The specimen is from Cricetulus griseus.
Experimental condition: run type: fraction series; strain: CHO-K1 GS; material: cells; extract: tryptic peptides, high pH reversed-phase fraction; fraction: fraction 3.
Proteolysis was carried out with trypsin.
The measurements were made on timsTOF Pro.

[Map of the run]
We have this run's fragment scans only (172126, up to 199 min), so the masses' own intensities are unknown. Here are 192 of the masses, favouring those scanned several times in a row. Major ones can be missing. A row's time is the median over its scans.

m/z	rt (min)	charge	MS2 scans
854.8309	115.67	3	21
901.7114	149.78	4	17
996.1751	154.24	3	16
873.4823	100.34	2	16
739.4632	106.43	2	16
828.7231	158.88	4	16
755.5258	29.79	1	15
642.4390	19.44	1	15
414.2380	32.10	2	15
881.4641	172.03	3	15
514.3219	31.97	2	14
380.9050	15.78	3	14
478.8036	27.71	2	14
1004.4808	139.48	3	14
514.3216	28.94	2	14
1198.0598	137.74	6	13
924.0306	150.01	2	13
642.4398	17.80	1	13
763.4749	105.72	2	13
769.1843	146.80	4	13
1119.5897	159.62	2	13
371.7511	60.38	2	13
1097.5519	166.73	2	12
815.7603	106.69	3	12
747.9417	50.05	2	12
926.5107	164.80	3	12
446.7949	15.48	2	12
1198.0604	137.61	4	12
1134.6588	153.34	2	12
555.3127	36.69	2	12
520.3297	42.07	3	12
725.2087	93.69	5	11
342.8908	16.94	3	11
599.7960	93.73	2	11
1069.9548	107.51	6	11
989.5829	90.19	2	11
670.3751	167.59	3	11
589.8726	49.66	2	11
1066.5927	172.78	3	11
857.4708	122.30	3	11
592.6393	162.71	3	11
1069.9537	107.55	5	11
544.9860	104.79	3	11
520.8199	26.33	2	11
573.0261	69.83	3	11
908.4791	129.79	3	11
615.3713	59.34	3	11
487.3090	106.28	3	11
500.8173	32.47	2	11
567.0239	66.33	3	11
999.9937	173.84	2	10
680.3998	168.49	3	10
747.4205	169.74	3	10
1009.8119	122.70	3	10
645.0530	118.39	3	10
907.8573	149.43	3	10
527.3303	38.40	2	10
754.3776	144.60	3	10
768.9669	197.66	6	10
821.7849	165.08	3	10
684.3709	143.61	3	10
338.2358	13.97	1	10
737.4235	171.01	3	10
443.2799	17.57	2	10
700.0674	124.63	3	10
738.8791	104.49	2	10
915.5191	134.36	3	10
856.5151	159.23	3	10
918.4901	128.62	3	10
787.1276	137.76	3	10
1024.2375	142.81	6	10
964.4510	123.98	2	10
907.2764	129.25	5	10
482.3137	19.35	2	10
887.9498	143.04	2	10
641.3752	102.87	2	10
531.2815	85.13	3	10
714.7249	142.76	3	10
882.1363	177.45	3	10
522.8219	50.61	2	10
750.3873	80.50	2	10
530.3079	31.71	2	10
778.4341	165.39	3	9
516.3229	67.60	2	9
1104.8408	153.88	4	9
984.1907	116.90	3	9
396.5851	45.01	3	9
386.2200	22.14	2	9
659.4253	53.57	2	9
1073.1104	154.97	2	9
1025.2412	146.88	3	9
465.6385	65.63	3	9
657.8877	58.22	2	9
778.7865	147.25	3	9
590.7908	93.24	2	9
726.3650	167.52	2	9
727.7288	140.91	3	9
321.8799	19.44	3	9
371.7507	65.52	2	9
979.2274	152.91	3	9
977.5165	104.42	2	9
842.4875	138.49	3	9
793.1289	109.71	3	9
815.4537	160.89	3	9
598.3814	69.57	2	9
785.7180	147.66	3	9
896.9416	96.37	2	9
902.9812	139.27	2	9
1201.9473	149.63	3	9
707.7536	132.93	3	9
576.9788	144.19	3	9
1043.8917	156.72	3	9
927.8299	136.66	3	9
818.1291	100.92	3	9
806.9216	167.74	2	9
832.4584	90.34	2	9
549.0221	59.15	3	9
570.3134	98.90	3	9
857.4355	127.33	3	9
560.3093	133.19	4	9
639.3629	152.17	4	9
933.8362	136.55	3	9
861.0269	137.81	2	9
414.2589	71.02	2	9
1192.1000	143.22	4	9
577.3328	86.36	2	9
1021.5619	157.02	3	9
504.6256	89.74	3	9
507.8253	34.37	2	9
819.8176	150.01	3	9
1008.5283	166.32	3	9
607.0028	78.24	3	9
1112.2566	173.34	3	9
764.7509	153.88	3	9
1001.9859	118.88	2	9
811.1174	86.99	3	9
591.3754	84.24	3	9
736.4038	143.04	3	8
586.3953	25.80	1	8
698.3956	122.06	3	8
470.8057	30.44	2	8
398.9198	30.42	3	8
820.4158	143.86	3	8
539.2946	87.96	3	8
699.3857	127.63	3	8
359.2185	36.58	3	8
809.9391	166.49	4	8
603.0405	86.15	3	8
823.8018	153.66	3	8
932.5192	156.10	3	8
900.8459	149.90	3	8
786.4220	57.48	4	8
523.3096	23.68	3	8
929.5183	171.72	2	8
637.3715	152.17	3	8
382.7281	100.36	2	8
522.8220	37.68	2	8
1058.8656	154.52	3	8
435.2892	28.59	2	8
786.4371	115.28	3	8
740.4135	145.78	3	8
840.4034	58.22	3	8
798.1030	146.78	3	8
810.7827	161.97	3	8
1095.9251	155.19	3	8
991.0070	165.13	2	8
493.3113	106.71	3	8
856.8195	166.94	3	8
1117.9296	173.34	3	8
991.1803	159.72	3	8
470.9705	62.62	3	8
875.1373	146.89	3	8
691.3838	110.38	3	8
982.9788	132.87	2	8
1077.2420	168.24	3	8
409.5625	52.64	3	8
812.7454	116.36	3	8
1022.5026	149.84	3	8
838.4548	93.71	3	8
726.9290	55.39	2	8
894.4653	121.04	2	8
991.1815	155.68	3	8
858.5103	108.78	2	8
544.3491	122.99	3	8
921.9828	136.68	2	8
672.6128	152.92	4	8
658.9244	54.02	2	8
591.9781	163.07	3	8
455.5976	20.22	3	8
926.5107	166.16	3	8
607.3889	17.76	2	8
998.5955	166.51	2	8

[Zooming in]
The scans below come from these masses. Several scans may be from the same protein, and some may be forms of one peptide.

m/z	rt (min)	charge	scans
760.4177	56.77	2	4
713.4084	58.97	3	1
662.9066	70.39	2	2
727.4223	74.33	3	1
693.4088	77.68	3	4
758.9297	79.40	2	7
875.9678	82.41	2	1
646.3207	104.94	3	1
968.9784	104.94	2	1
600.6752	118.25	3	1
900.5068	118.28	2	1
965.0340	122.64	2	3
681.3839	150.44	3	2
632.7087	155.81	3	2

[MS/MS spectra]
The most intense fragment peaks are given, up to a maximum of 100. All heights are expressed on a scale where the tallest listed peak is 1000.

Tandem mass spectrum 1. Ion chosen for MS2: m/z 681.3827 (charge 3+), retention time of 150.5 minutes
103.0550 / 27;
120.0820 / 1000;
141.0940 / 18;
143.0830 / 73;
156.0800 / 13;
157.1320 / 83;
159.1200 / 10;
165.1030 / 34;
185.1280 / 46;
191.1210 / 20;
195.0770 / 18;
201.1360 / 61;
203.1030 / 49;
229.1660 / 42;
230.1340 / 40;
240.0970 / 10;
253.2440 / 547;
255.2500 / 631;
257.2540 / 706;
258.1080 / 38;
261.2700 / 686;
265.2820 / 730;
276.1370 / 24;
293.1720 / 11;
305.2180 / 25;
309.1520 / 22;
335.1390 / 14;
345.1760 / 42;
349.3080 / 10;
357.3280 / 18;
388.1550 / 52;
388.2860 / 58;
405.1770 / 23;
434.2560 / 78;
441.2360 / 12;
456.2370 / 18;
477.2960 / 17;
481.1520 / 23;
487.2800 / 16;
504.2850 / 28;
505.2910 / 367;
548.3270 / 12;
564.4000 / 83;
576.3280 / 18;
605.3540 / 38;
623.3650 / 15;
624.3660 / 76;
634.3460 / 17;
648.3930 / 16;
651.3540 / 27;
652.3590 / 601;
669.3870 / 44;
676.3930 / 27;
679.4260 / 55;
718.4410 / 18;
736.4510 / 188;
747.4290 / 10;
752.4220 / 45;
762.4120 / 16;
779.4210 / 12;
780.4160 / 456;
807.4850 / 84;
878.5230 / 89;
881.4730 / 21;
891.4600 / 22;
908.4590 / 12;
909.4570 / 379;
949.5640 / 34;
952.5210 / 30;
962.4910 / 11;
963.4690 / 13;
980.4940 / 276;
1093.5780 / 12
Peaks accounted for: 564.4000 = y2+ +K(+304.21)L | 679.4260 = y3+ +D | 736.4510 = y4+ +G | 807.4850 = y5+ +A | 878.5230 = y6+ +A | 949.5640 = y7+ +A | 434.2560 = b1+ +(+304.21)-E | 505.2910 = b2+ +A | 652.3590 = b3+ +F | 780.4160 = b4+ +Q | 909.4570 = b5+ +E | 980.4940 = b6+ +A | 1093.5780 = b7+ +L | 718.4410 = y4-H2O+ | 487.2800 = b2-H2O+ | 634.3460 = b3-H2O+ | 762.4120 = b4-H2O+ | 962.4910 = b6-H2O+ | 963.4690 = b6-NH3+ | 477.2960 = a2+ | 624.3660 = a3+ | 752.4220 = a4+ | 157.1320 = AL-CO internal | 185.1280 = AL internal | 240.0970 = QE-H2O internal | 258.1080 = QE internal | 405.1770 = FQE internal | 605.3540 = GDK(+304.21) internal | 676.3930 = AGDK(+304.21) internal | 120.0820 = imm(F)
Sequence: (+304.21)-EAFQEALAAAGDK(+304.21)L
Confidence: 99%
Source protein: Thioredoxin (Txn, A0A8C2LND3)

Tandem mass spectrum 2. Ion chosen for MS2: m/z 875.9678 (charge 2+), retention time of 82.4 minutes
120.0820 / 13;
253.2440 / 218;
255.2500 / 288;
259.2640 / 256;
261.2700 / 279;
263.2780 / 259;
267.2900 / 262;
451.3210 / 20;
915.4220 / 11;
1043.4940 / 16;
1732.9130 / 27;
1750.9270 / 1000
Peaks accounted for: 451.3210 = y1+ +K(+304.21) | 915.4220 = b5+ | 1043.4940 = b6+ +Q | 1750.9270 = precursor+ | 120.0820 = imm(F)
Sequence: (+304.21)-SC(+57.02)SEFQGSLK(+304.21)
Confidence: 90%
Source protein: Swi5-dependent recombination DNA repair protein 1 homolog (LOC100755061, A0A8C2M753)

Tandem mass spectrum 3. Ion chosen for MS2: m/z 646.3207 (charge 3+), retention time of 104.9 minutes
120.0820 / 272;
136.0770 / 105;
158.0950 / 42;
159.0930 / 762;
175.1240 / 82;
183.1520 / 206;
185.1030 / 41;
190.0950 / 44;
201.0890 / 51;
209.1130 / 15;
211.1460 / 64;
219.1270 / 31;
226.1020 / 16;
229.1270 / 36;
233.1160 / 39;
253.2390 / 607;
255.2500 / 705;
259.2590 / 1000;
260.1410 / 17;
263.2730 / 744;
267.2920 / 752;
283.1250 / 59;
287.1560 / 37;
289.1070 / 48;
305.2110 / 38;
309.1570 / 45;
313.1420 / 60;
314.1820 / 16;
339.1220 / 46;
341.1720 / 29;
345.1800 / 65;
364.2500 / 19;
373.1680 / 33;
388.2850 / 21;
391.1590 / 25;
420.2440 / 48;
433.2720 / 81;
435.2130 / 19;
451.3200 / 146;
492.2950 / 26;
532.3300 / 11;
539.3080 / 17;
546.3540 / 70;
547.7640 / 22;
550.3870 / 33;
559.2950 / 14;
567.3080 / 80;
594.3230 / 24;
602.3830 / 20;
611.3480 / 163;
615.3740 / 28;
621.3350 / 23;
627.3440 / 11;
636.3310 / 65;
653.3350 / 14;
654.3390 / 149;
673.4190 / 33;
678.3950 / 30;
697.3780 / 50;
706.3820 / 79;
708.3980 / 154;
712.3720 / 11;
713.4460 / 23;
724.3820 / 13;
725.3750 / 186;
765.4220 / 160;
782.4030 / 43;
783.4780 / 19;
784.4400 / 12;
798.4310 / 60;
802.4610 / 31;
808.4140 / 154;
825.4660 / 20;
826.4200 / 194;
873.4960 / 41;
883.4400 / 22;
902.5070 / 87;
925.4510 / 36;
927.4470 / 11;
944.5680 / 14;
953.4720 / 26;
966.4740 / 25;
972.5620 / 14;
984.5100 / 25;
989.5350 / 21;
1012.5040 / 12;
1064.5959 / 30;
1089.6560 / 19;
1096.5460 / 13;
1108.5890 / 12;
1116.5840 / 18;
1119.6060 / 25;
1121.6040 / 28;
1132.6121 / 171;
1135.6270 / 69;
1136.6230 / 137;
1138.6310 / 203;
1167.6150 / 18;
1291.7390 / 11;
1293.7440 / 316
Peaks accounted for: 451.3200 = y1+ +K(+304.21) | 611.3480 = y2+ +C(+57.02) | 708.3980 = y3+ +P | 765.4220 = y4+ +G | 925.4510 = y5+ +C(+57.02) | 420.2440 = b1+ +(+304.21)-D | 567.3080 = b2+ +F | 654.3390 = b3+ +S | 725.3750 = b4+ +A | 826.4200 = b5+ +T | 1012.5040 = b6+ +W | 594.3230 = y2-NH3+ | 636.3310 = b3-H2O+ | 808.4140 = b5-H2O+ | 539.3080 = a2+ | 697.3780 = a4+ | 798.4310 = a5+ | 984.5100 = a6+ | 120.0820 = imm(F) | 159.0930 = imm(W) | 305.2110 = whole tag
Sequence: (+304.21)-DFSATWC(+57.02)GPC(+57.02)K(+304.21)
Confidence: 99%
Source protein: Thioredoxin (Txn, A0A8C2LND3)

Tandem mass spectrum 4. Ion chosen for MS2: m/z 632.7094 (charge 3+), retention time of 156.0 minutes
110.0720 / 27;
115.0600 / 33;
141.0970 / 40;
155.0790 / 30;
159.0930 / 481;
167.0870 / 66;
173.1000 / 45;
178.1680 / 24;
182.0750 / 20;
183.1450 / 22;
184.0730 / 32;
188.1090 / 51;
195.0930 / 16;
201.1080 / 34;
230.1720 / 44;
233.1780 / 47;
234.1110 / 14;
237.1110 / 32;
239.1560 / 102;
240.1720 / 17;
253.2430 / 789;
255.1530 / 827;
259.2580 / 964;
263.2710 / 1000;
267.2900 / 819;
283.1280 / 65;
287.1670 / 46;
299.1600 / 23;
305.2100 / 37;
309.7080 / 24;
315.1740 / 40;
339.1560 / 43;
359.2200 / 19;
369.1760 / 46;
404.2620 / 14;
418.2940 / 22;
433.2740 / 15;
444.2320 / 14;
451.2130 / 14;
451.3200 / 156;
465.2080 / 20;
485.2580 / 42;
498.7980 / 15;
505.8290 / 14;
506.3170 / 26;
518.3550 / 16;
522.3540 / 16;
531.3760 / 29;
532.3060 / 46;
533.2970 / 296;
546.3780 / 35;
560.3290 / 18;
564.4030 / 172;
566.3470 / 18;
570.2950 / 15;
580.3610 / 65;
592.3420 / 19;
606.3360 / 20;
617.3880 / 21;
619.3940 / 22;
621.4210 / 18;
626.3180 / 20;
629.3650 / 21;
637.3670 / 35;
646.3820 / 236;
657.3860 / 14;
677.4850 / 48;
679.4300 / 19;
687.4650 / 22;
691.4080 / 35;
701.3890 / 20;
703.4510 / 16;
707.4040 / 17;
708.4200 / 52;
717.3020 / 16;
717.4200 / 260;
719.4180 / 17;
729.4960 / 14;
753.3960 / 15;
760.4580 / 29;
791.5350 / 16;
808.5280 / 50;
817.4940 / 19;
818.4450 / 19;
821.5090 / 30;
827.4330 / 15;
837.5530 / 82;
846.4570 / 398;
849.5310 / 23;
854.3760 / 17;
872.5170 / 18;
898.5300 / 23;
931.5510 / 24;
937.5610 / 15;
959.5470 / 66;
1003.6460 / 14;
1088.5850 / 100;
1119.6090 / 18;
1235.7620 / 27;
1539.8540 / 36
Peaks accounted for: 451.3200 = y1+ +K(+304.21) | 564.4030 = y2+ +I | 677.4850 = y3+ +L | 808.5280 = y4+ +M | 937.5610 = y5+ +E | 533.2970 = b2+ +(+304.21)-NN | 646.3820 = b3+ +L | 717.4200 = b4+ +A | 846.4570 = b5+ +E | 959.5470 = b6+ +L | 1088.5850 = b7+ +E | 629.3650 = b3-NH3+ | 931.5510 = a6+
Sequence: (+304.21)-NNLAELEMLIK(+304.21)
Confidence: 99%
Source protein: Swi5-dependent recombination DNA repair protein 1 homolog (LOC100755061, A0A8C2M753)

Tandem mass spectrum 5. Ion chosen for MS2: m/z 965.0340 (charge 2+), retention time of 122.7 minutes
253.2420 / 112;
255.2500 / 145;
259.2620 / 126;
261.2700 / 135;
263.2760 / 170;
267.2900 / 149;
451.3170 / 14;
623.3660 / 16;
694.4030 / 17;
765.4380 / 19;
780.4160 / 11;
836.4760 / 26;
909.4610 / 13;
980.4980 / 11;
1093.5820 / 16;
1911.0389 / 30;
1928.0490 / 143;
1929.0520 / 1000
Compared with scan 1, the neutral mass is about 113.07 Da lighter. The peaks in common include that scan's b4+, b5+, b6+ and b7+. Moved by the same mass: scan 1's y2+ to 451.3170 (y1+ here), y4+ to 623.3660 (y3+ here), y5+ to 694.4030 (y4+ here), y6+ to 765.4380 (y5+ here), y7+ to 836.4760 (y6+ here).
Peaks accounted for: 451.3170 = y1+ +K(+304.21) | 623.3660 = y3+ +GD | 694.4030 = y4+ +A | 765.4380 = y5+ +A | 836.4760 = y6+ +A | 780.4160 = b4+ | 909.4610 = b5+ +E | 980.4980 = b6+ +A | 1093.5820 = b7+ +L | 1929.0520 = precursor+
Sequence: (+304.21)-EAFQEALAAAGDK(+304.21)
Confidence: 90%
Source protein: Thioredoxin (Txn, A0A8C2LND3)

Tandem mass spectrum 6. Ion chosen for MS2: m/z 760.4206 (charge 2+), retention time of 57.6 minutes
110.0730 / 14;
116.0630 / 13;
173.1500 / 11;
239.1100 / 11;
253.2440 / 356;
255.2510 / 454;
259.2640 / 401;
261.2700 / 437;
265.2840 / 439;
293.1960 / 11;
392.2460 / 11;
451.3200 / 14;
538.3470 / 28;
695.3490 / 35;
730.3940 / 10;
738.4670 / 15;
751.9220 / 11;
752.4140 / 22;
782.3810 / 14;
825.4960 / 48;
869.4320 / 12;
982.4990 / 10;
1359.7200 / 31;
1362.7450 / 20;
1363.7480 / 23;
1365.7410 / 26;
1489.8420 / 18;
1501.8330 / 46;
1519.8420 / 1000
Peaks accounted for: 451.3200 = y1+ +K(+304.21) | 538.3470 = y2+ +S | 738.4670 = y4+ +SL | 825.4960 = y5+ +S | 392.2460 = b1+ +(+304.21)-S | 695.3490 = b4+ +TSD | 782.3810 = b5+ +S | 982.4990 = b7+ +SL | 751.9220 = precursor-NH3++ | 1519.8420 = precursor+
Sequence: (+304.21)-STSDSSLSK(+304.21)
Confidence: 90%
Source protein: Swi5-dependent recombination DNA repair protein 1 homolog (LOC100755061, A0A8C2M753)

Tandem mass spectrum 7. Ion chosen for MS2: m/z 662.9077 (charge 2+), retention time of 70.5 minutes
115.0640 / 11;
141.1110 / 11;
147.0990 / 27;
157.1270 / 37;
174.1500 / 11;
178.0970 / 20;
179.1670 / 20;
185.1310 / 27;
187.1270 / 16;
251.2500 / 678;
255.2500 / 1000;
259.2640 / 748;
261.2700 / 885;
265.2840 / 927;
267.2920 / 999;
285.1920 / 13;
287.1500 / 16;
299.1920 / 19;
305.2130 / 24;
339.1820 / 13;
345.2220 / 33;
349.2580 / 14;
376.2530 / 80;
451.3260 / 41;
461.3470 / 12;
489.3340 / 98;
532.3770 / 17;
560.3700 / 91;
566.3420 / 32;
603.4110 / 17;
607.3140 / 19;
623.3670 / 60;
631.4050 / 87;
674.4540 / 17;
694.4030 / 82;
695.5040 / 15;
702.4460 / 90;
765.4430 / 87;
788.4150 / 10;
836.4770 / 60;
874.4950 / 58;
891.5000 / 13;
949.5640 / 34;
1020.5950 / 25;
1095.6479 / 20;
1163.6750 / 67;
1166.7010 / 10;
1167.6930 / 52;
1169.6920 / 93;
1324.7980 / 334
Against scan 5, the neutral mass is about 604.25 Da lighter. Shared peaks include scan 5's y1+, y3+, y4+, y5+ and y6+. Shifted by that mass: scan 5's b6+ to 376.2530 (b1+ here), b7+ to 489.3340 (b2+ here).
Peaks accounted for: 451.3260 = y1+ +K(+304.21) | 566.3420 = y2+ +D | 623.3670 = y3+ +G | 694.4030 = y4+ +A | 765.4430 = y5+ +A | 836.4770 = y6+ +A | 949.5640 = y7+ +L | 376.2530 = b1+ +(+304.21)-A | 489.3340 = b2+ +L | 560.3700 = b3+ +A | 631.4050 = b4+ +A | 702.4460 = b5+ +A | 874.4950 = b7+ +GD | 461.3470 = a2+ | 532.3770 = a3+ | 603.4110 = a4+ | 674.4540 = a5+ | 1324.7980 = precursor+ | 305.2130 = whole tag
Sequence: (+304.21)-ALAAAGDK(+304.21)
Confidence: 90%
Source protein: Thioredoxin (Txn, A0A8C2LND3)

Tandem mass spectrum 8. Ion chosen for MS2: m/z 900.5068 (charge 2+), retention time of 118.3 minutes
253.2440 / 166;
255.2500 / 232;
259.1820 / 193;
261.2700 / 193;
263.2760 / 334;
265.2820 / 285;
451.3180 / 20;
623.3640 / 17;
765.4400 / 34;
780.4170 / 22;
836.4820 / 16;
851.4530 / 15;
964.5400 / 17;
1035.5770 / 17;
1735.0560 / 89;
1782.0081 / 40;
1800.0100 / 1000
Relative to scan 5, the neutral mass is about 129.05 Da lighter. The peaks in common include that scan's y1+, y3+, y5+ and y6+. Moved by the same mass: that scan's b5+ to 780.4170 (b4+ here), b6+ to 851.4530 (b5+ here), b7+ to 964.5400 (b6+ here).
Peaks accounted for: 451.3180 = y1+ +K(+304.21) | 623.3640 = y3+ +GD | 765.4400 = y5+ +AA | 836.4820 = y6+ +A | 780.4170 = b4+ | 851.4530 = b5+ +A | 964.5400 = b6+ +L | 1035.5770 = b7+ +A | 1800.0100 = precursor+
Sequence: (+304.21)-AFQEALAAAGDK(+304.21)
Confidence: 90%
Source protein: Thioredoxin (Txn, A0A8C2LND3)

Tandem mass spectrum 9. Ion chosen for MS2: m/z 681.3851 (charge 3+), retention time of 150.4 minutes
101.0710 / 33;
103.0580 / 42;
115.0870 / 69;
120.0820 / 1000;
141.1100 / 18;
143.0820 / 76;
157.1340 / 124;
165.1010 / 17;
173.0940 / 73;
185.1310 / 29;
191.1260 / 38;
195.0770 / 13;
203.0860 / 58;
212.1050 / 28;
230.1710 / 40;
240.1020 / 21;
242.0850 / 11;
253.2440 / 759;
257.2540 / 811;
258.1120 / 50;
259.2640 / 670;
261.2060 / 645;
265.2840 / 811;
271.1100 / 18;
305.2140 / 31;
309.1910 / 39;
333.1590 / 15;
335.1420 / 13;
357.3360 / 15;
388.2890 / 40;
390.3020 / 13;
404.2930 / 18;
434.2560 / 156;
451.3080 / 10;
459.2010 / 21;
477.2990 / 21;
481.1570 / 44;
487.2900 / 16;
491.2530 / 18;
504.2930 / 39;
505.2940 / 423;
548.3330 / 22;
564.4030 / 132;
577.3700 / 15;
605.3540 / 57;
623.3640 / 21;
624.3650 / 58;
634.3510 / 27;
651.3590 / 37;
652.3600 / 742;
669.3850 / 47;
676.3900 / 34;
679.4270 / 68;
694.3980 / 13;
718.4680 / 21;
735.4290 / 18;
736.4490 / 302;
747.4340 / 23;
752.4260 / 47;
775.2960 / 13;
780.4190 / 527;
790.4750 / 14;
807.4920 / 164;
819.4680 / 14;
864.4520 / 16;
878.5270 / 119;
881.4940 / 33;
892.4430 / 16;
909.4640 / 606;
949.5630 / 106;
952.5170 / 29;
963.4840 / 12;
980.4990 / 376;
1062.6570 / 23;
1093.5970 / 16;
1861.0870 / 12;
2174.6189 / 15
The same precursor as scan 1 and at about the same time. Shared peaks include scan 1's b5+, b6+, y2+, y3+, y4+, y5+, y6+ and y7+.
Peaks accounted for: 564.4030 = y2+ +K(+304.21)L | 679.4270 = y3+ +D | 736.4490 = y4+ +G | 807.4920 = y5+ +A | 878.5270 = y6+ +A | 949.5630 = y7+ +A | 1062.6570 = y8+ +L | 434.2560 = b1+ +(+304.21)-E | 505.2940 = b2+ +A | 652.3600 = b3+ +F | 780.4190 = b4+ +Q | 909.4640 = b5+ +E | 980.4990 = b6+ +A | 634.3510 = b3-H2O+ | 892.4430 = b5-NH3+ | 477.2990 = a2+ | 624.3650 = a3+ | 752.4260 = a4+ | 115.0870 = AA-CO internal | 143.0820 = AA internal | 548.3330 = DK(+304.21) internal | 605.3540 = GDK(+304.21) internal | 676.3900 = AGDK(+304.21) internal | 101.0710 = imm(Q) | 120.0820 = imm(F) | 305.2140 = whole tag
Sequence: (+304.21)-EAFQEALAAAGDK(+304.21)L
Confidence: 99%
Source protein: Thioredoxin (Txn, A0A8C2LND3)

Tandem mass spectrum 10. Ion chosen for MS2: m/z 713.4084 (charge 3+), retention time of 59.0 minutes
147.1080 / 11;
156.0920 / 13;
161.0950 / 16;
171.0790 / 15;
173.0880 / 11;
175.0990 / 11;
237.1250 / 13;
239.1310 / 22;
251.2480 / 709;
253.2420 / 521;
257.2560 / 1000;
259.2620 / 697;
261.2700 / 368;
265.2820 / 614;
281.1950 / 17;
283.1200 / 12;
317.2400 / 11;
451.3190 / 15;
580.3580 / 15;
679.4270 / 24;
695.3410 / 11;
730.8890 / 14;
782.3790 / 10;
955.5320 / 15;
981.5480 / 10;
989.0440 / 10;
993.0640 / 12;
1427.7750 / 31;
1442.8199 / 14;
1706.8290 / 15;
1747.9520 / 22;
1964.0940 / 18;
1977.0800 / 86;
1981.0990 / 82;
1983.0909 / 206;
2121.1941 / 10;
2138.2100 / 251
Peaks accounted for: 451.3190 = y1+ +K(+304.21) | 580.3580 = y2+ +E | 679.4270 = y3+ +V | 695.3410 = b4+ | 782.3790 = b5+ +S
Sequence: (+304.21)-STSDSASSK(+304.21)VEK(+304.21)
Confidence: 90%
Source protein: Swi5-dependent recombination DNA repair protein 1 homolog (LOC100755061, A0A8C2M753)

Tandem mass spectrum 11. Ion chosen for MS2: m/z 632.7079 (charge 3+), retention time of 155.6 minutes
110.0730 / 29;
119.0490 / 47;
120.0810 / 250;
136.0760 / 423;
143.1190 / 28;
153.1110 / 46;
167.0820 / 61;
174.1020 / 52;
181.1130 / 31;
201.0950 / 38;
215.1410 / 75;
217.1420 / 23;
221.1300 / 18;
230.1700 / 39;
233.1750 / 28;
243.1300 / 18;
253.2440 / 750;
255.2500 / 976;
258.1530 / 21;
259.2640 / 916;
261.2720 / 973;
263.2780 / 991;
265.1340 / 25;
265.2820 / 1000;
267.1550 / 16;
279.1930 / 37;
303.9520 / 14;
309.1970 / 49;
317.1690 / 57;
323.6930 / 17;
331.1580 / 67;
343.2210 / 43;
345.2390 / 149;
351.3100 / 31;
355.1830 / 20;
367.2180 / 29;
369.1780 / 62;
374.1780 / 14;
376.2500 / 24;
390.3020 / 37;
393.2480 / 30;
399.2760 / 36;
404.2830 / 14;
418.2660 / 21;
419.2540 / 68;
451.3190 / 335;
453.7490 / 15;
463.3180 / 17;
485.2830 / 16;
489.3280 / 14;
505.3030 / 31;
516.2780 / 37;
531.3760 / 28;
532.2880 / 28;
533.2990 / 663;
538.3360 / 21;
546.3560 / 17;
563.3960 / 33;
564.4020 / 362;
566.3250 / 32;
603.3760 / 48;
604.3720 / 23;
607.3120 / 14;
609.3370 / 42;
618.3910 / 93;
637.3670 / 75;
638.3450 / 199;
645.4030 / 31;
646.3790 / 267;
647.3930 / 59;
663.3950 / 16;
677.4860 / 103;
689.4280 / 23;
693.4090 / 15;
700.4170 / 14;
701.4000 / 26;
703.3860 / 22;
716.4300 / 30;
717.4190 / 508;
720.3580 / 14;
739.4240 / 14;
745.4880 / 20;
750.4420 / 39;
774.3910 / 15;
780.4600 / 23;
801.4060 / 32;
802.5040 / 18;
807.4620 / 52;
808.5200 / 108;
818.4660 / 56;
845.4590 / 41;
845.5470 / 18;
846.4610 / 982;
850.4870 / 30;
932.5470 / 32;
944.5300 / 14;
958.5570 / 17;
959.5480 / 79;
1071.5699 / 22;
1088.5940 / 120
Same precursor as scan 4 and at about the same time. The peaks in common include that scan's b4+, b5+, b6+, b7+, y1+, y2+, y3+ and y4+.
Peaks accounted for: 451.3190 = y1+ +K(+304.21) | 564.4020 = y2+ +I | 677.4860 = y3+ +L | 808.5200 = y4+ +M | 739.4240 = y10++ | 419.2540 = b1+ +(+304.21)-N | 533.2990 = b2+ +N | 646.3790 = b3+ +L | 717.4190 = b4+ +A | 846.4610 = b5+ +E | 959.5480 = b6+ +L | 1088.5940 = b7+ +E | 516.2780 = b2-NH3+ | 1071.5699 = b7-NH3+ | 505.3030 = a2+ | 618.3910 = a3+ | 689.4280 = a4+ | 818.4660 = a5+
Sequence: (+304.21)-NNLAELEMLIK(+304.21)
Confidence: 99%
Source protein: Swi5-dependent recombination DNA repair protein 1 homolog (LOC100755061, A0A8C2M753)

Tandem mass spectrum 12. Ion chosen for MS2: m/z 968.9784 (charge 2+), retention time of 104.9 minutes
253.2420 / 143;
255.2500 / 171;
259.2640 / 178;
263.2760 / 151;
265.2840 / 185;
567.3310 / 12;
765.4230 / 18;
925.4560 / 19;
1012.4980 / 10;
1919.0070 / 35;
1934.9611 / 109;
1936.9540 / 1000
The same neutral mass as scan 3, in a different charge state and at about the same time. Recurring here: scan 3's b6+, y4+ and y5+.
Peaks accounted for: 765.4230 = y4+ | 925.4560 = y5+ +C(+57.02) | 1012.4980 = b6+ | 1936.9540 = precursor+
Sequence: (+304.21)-DFSATWC(+57.02)GPC(+57.02)K(+304.21)
Confidence: 60%
Source protein: Thioredoxin (Txn, A0A8C2LND3), if the peptide is right

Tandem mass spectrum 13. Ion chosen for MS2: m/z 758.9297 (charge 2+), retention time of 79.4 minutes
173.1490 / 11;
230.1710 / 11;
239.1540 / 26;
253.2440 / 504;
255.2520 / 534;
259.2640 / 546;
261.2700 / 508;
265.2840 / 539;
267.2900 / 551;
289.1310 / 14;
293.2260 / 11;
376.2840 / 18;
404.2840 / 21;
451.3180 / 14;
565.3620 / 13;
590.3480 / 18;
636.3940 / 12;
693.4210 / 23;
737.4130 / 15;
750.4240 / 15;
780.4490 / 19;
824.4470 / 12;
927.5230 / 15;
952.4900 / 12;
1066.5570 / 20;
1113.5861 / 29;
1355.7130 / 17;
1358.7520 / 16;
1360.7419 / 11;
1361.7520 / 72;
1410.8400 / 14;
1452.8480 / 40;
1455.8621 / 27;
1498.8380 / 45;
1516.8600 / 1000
Peaks accounted for: 451.3180 = y1+ +K(+304.21) | 565.3620 = y2+ +N | 636.3940 = y3+ +A | 693.4210 = y4+ +G | 780.4490 = y5+ +S | 927.5230 = y6+ +F | 1113.5861 = y8+ +GE | 404.2840 = b1+ +(+304.21)-V | 590.3480 = b3+ +GE | 737.4130 = b4+ +F | 824.4470 = b5+ +S | 952.4900 = b7+ +GA | 1066.5570 = b8+ +N | 376.2840 = a1+ | 750.4240 = precursor-NH3++ | 1516.8600 = precursor+
Sequence: (+304.21)-VGEFSGANK(+304.21)
Confidence: 90%
Source protein: Thioredoxin (Txn, A0A8C2LND3)

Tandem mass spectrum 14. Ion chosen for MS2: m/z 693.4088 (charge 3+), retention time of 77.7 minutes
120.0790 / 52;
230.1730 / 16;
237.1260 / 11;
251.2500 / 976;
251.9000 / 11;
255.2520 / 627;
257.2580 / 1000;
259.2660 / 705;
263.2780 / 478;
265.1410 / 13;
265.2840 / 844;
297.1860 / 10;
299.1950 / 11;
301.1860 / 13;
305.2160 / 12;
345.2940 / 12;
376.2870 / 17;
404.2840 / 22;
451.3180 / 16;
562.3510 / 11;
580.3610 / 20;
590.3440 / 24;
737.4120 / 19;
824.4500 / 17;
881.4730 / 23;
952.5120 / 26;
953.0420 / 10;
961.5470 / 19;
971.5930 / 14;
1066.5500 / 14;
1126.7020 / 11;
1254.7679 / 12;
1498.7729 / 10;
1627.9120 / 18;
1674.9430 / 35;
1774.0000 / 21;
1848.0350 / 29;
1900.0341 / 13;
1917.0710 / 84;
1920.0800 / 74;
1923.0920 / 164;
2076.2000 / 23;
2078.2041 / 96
Relative to scan 13, the neutral mass is about 561.36 Da heavier. Shared peaks include that scan's b1+, b3+, b4+, b5+, b7+, b8+ and y1+. Shifted by that mass: that scan's y2+ to 1126.7020 (y4+ here), y4+ to 1254.7679 (y6+ here), y8+ to 1674.9430 (y10+ here).
Peaks accounted for: 451.3180 = y1+ +K(+304.21) | 580.3610 = y2+ +E | 1126.7020 = y4+ +NK(+304.21) | 1254.7679 = y6+ +GA | 1674.9430 = y10+ | 404.2840 = b1+ +(+304.21)-V | 590.3440 = b3+ +GE | 737.4120 = b4+ +F | 824.4500 = b5+ +S | 881.4730 = b6+ +G | 952.5120 = b7+ +A | 1066.5500 = b8+ +N | 1627.9120 = b10+ +K(+304.21)E | 376.2870 = a1+ | 562.3510 = a3+ | 2078.2041 = precursor+ | 120.0790 = imm(F) | 305.2160 = whole tag
Sequence: (+304.21)-VGEFSGANK(+304.21)EK(+304.21)
Confidence: 90%
Source protein: Thioredoxin (Txn, A0A8C2LND3)

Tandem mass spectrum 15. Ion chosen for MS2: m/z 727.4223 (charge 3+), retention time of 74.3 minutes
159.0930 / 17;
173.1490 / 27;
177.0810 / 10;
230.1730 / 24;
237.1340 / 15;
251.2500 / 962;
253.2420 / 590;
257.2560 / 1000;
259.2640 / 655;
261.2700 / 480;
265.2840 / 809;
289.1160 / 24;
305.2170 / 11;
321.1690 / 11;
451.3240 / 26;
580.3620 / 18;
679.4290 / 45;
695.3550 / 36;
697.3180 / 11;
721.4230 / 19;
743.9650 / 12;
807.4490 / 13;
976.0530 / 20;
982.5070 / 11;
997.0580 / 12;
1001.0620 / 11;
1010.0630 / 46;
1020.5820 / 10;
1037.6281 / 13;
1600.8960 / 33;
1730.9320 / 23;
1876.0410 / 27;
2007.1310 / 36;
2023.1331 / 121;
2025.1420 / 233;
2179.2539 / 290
Relative to scan 6, the neutral mass is about 660.42 Da heavier. Recurring here: scan 6's b4+, b7+ and y1+.
Peaks accounted for: 451.3240 = y1+ +K(+304.21) | 580.3620 = y2+ +E | 679.4290 = y3+ +V | 695.3550 = b4+ | 982.5070 = b7+ +SSL | 1600.8960 = b10+ +SK(+304.21)V | 721.4230 = precursor-H2O+++ | 305.2170 = whole tag
Sequence: (+304.21)-STSDSSLSK(+304.21)VEK(+304.21)
Confidence: 90%
Source protein: Swi5-dependent recombination DNA repair protein 1 homolog (LOC100755061, A0A8C2M753)

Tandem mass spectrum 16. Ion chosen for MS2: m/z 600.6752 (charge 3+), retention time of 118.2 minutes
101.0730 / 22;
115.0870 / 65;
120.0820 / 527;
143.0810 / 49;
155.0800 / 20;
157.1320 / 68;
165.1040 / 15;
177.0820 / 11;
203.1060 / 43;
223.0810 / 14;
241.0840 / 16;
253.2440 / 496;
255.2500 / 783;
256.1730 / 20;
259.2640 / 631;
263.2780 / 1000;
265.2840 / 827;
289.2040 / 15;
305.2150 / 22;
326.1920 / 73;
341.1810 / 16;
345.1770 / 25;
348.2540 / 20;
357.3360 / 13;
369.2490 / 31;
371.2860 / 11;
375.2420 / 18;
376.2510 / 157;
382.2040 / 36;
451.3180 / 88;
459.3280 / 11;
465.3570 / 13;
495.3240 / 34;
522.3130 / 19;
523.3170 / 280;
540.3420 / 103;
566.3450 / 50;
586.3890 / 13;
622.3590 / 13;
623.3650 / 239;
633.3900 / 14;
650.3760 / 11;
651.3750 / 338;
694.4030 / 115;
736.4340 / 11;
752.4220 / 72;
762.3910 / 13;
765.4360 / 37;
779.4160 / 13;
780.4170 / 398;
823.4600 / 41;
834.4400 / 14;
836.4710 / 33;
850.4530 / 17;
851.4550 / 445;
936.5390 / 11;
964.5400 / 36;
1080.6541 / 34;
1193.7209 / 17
Same neutral mass as scan 8, in a different charge state and at about the same time. Recurring here: scan 8's b4+, b5+, b6+, y1+, y3+, y5+ and y6+.
Peaks accounted for: 451.3180 = y1+ +K(+304.21) | 566.3450 = y2+ +D | 623.3650 = y3+ +G | 694.4030 = y4+ +A | 765.4360 = y5+ +A | 836.4710 = y6+ +A | 376.2510 = b1+ +(+304.21)-A | 523.3170 = b2+ +F | 651.3750 = b3+ +Q | 780.4170 = b4+ +E | 851.4550 = b5+ +A | 964.5400 = b6+ +L | 348.2540 = a1+ | 495.3240 = a2+ | 752.4220 = a4+ | 823.4600 = a5+ | 936.5390 = a6+ | 120.0820 = imm(F) | 305.2150 = whole tag
Sequence: (+304.21)-AFQEALAAAGDK(+304.21)
Confidence: 99%
Source protein: Thioredoxin (Txn, A0A8C2LND3)

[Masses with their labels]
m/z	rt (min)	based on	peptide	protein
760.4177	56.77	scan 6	(+304.21)-STSDSSLSK(+304.21)	Swi5-dependent recombination DNA repair protein 1 homolog (A0A8C2M753)
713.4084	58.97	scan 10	(+304.21)-STSDSASSK(+304.21)VEK(+304.21)	Swi5-dependent recombination DNA repair protein 1 homolog (A0A8C2M753)
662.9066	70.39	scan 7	(+304.21)-ALAAAGDK(+304.21)	Txn
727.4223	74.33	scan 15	(+304.21)-STSDSSLSK(+304.21)VEK(+304.21)	Swi5-dependent recombination DNA repair protein 1 homolog (A0A8C2M753)
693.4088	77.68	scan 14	(+304.21)-VGEFSGANK(+304.21)EK(+304.21)	Txn
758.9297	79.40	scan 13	(+304.21)-VGEFSGANK(+304.21)	Txn
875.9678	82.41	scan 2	(+304.21)-SC(+57.02)SEFQGSLK(+304.21)	Swi5-dependent recombination DNA repair protein 1 homolog (A0A8C2M753)
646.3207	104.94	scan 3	(+304.21)-DFSATWC(+57.02)GPC(+57.02)K(+304.21)	Txn
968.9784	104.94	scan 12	(+304.21)-DFSATWC(+57.02)GPC(+57.02)K(+304.21) (uncertain)	Txn, if the peptide is right
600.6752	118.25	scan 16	(+304.21)-AFQEALAAAGDK(+304.21)	Txn
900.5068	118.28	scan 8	(+304.21)-AFQEALAAAGDK(+304.21)	Txn
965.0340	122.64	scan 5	(+304.21)-EAFQEALAAAGDK(+304.21)	Txn
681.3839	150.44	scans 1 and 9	(+304.21)-EAFQEALAAAGDK(+304.21)L	Txn
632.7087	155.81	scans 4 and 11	(+304.21)-NNLAELEMLIK(+304.21)	Swi5-dependent recombination DNA repair protein 1 homolog (A0A8C2M753)

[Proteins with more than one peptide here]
- Scans 1, 3, 5, 7, 8, 9, 13, 14 and 16: 7 peptides of Thioredoxin (Txn, A0A8C2LND3). These scans cover residues 9-22, 26-36 and 86-96 of its 105 residues. Scan 12 may belong here too.
- Scans 2, 4, 6, 10, 11 and 15: 5 peptides of Swi5-dependent recombination DNA repair protein 1 homolog (LOC100755061, A0A8C2M753). These scans cover residues 104-127, 230-239 and 313-323 of its 375 residues.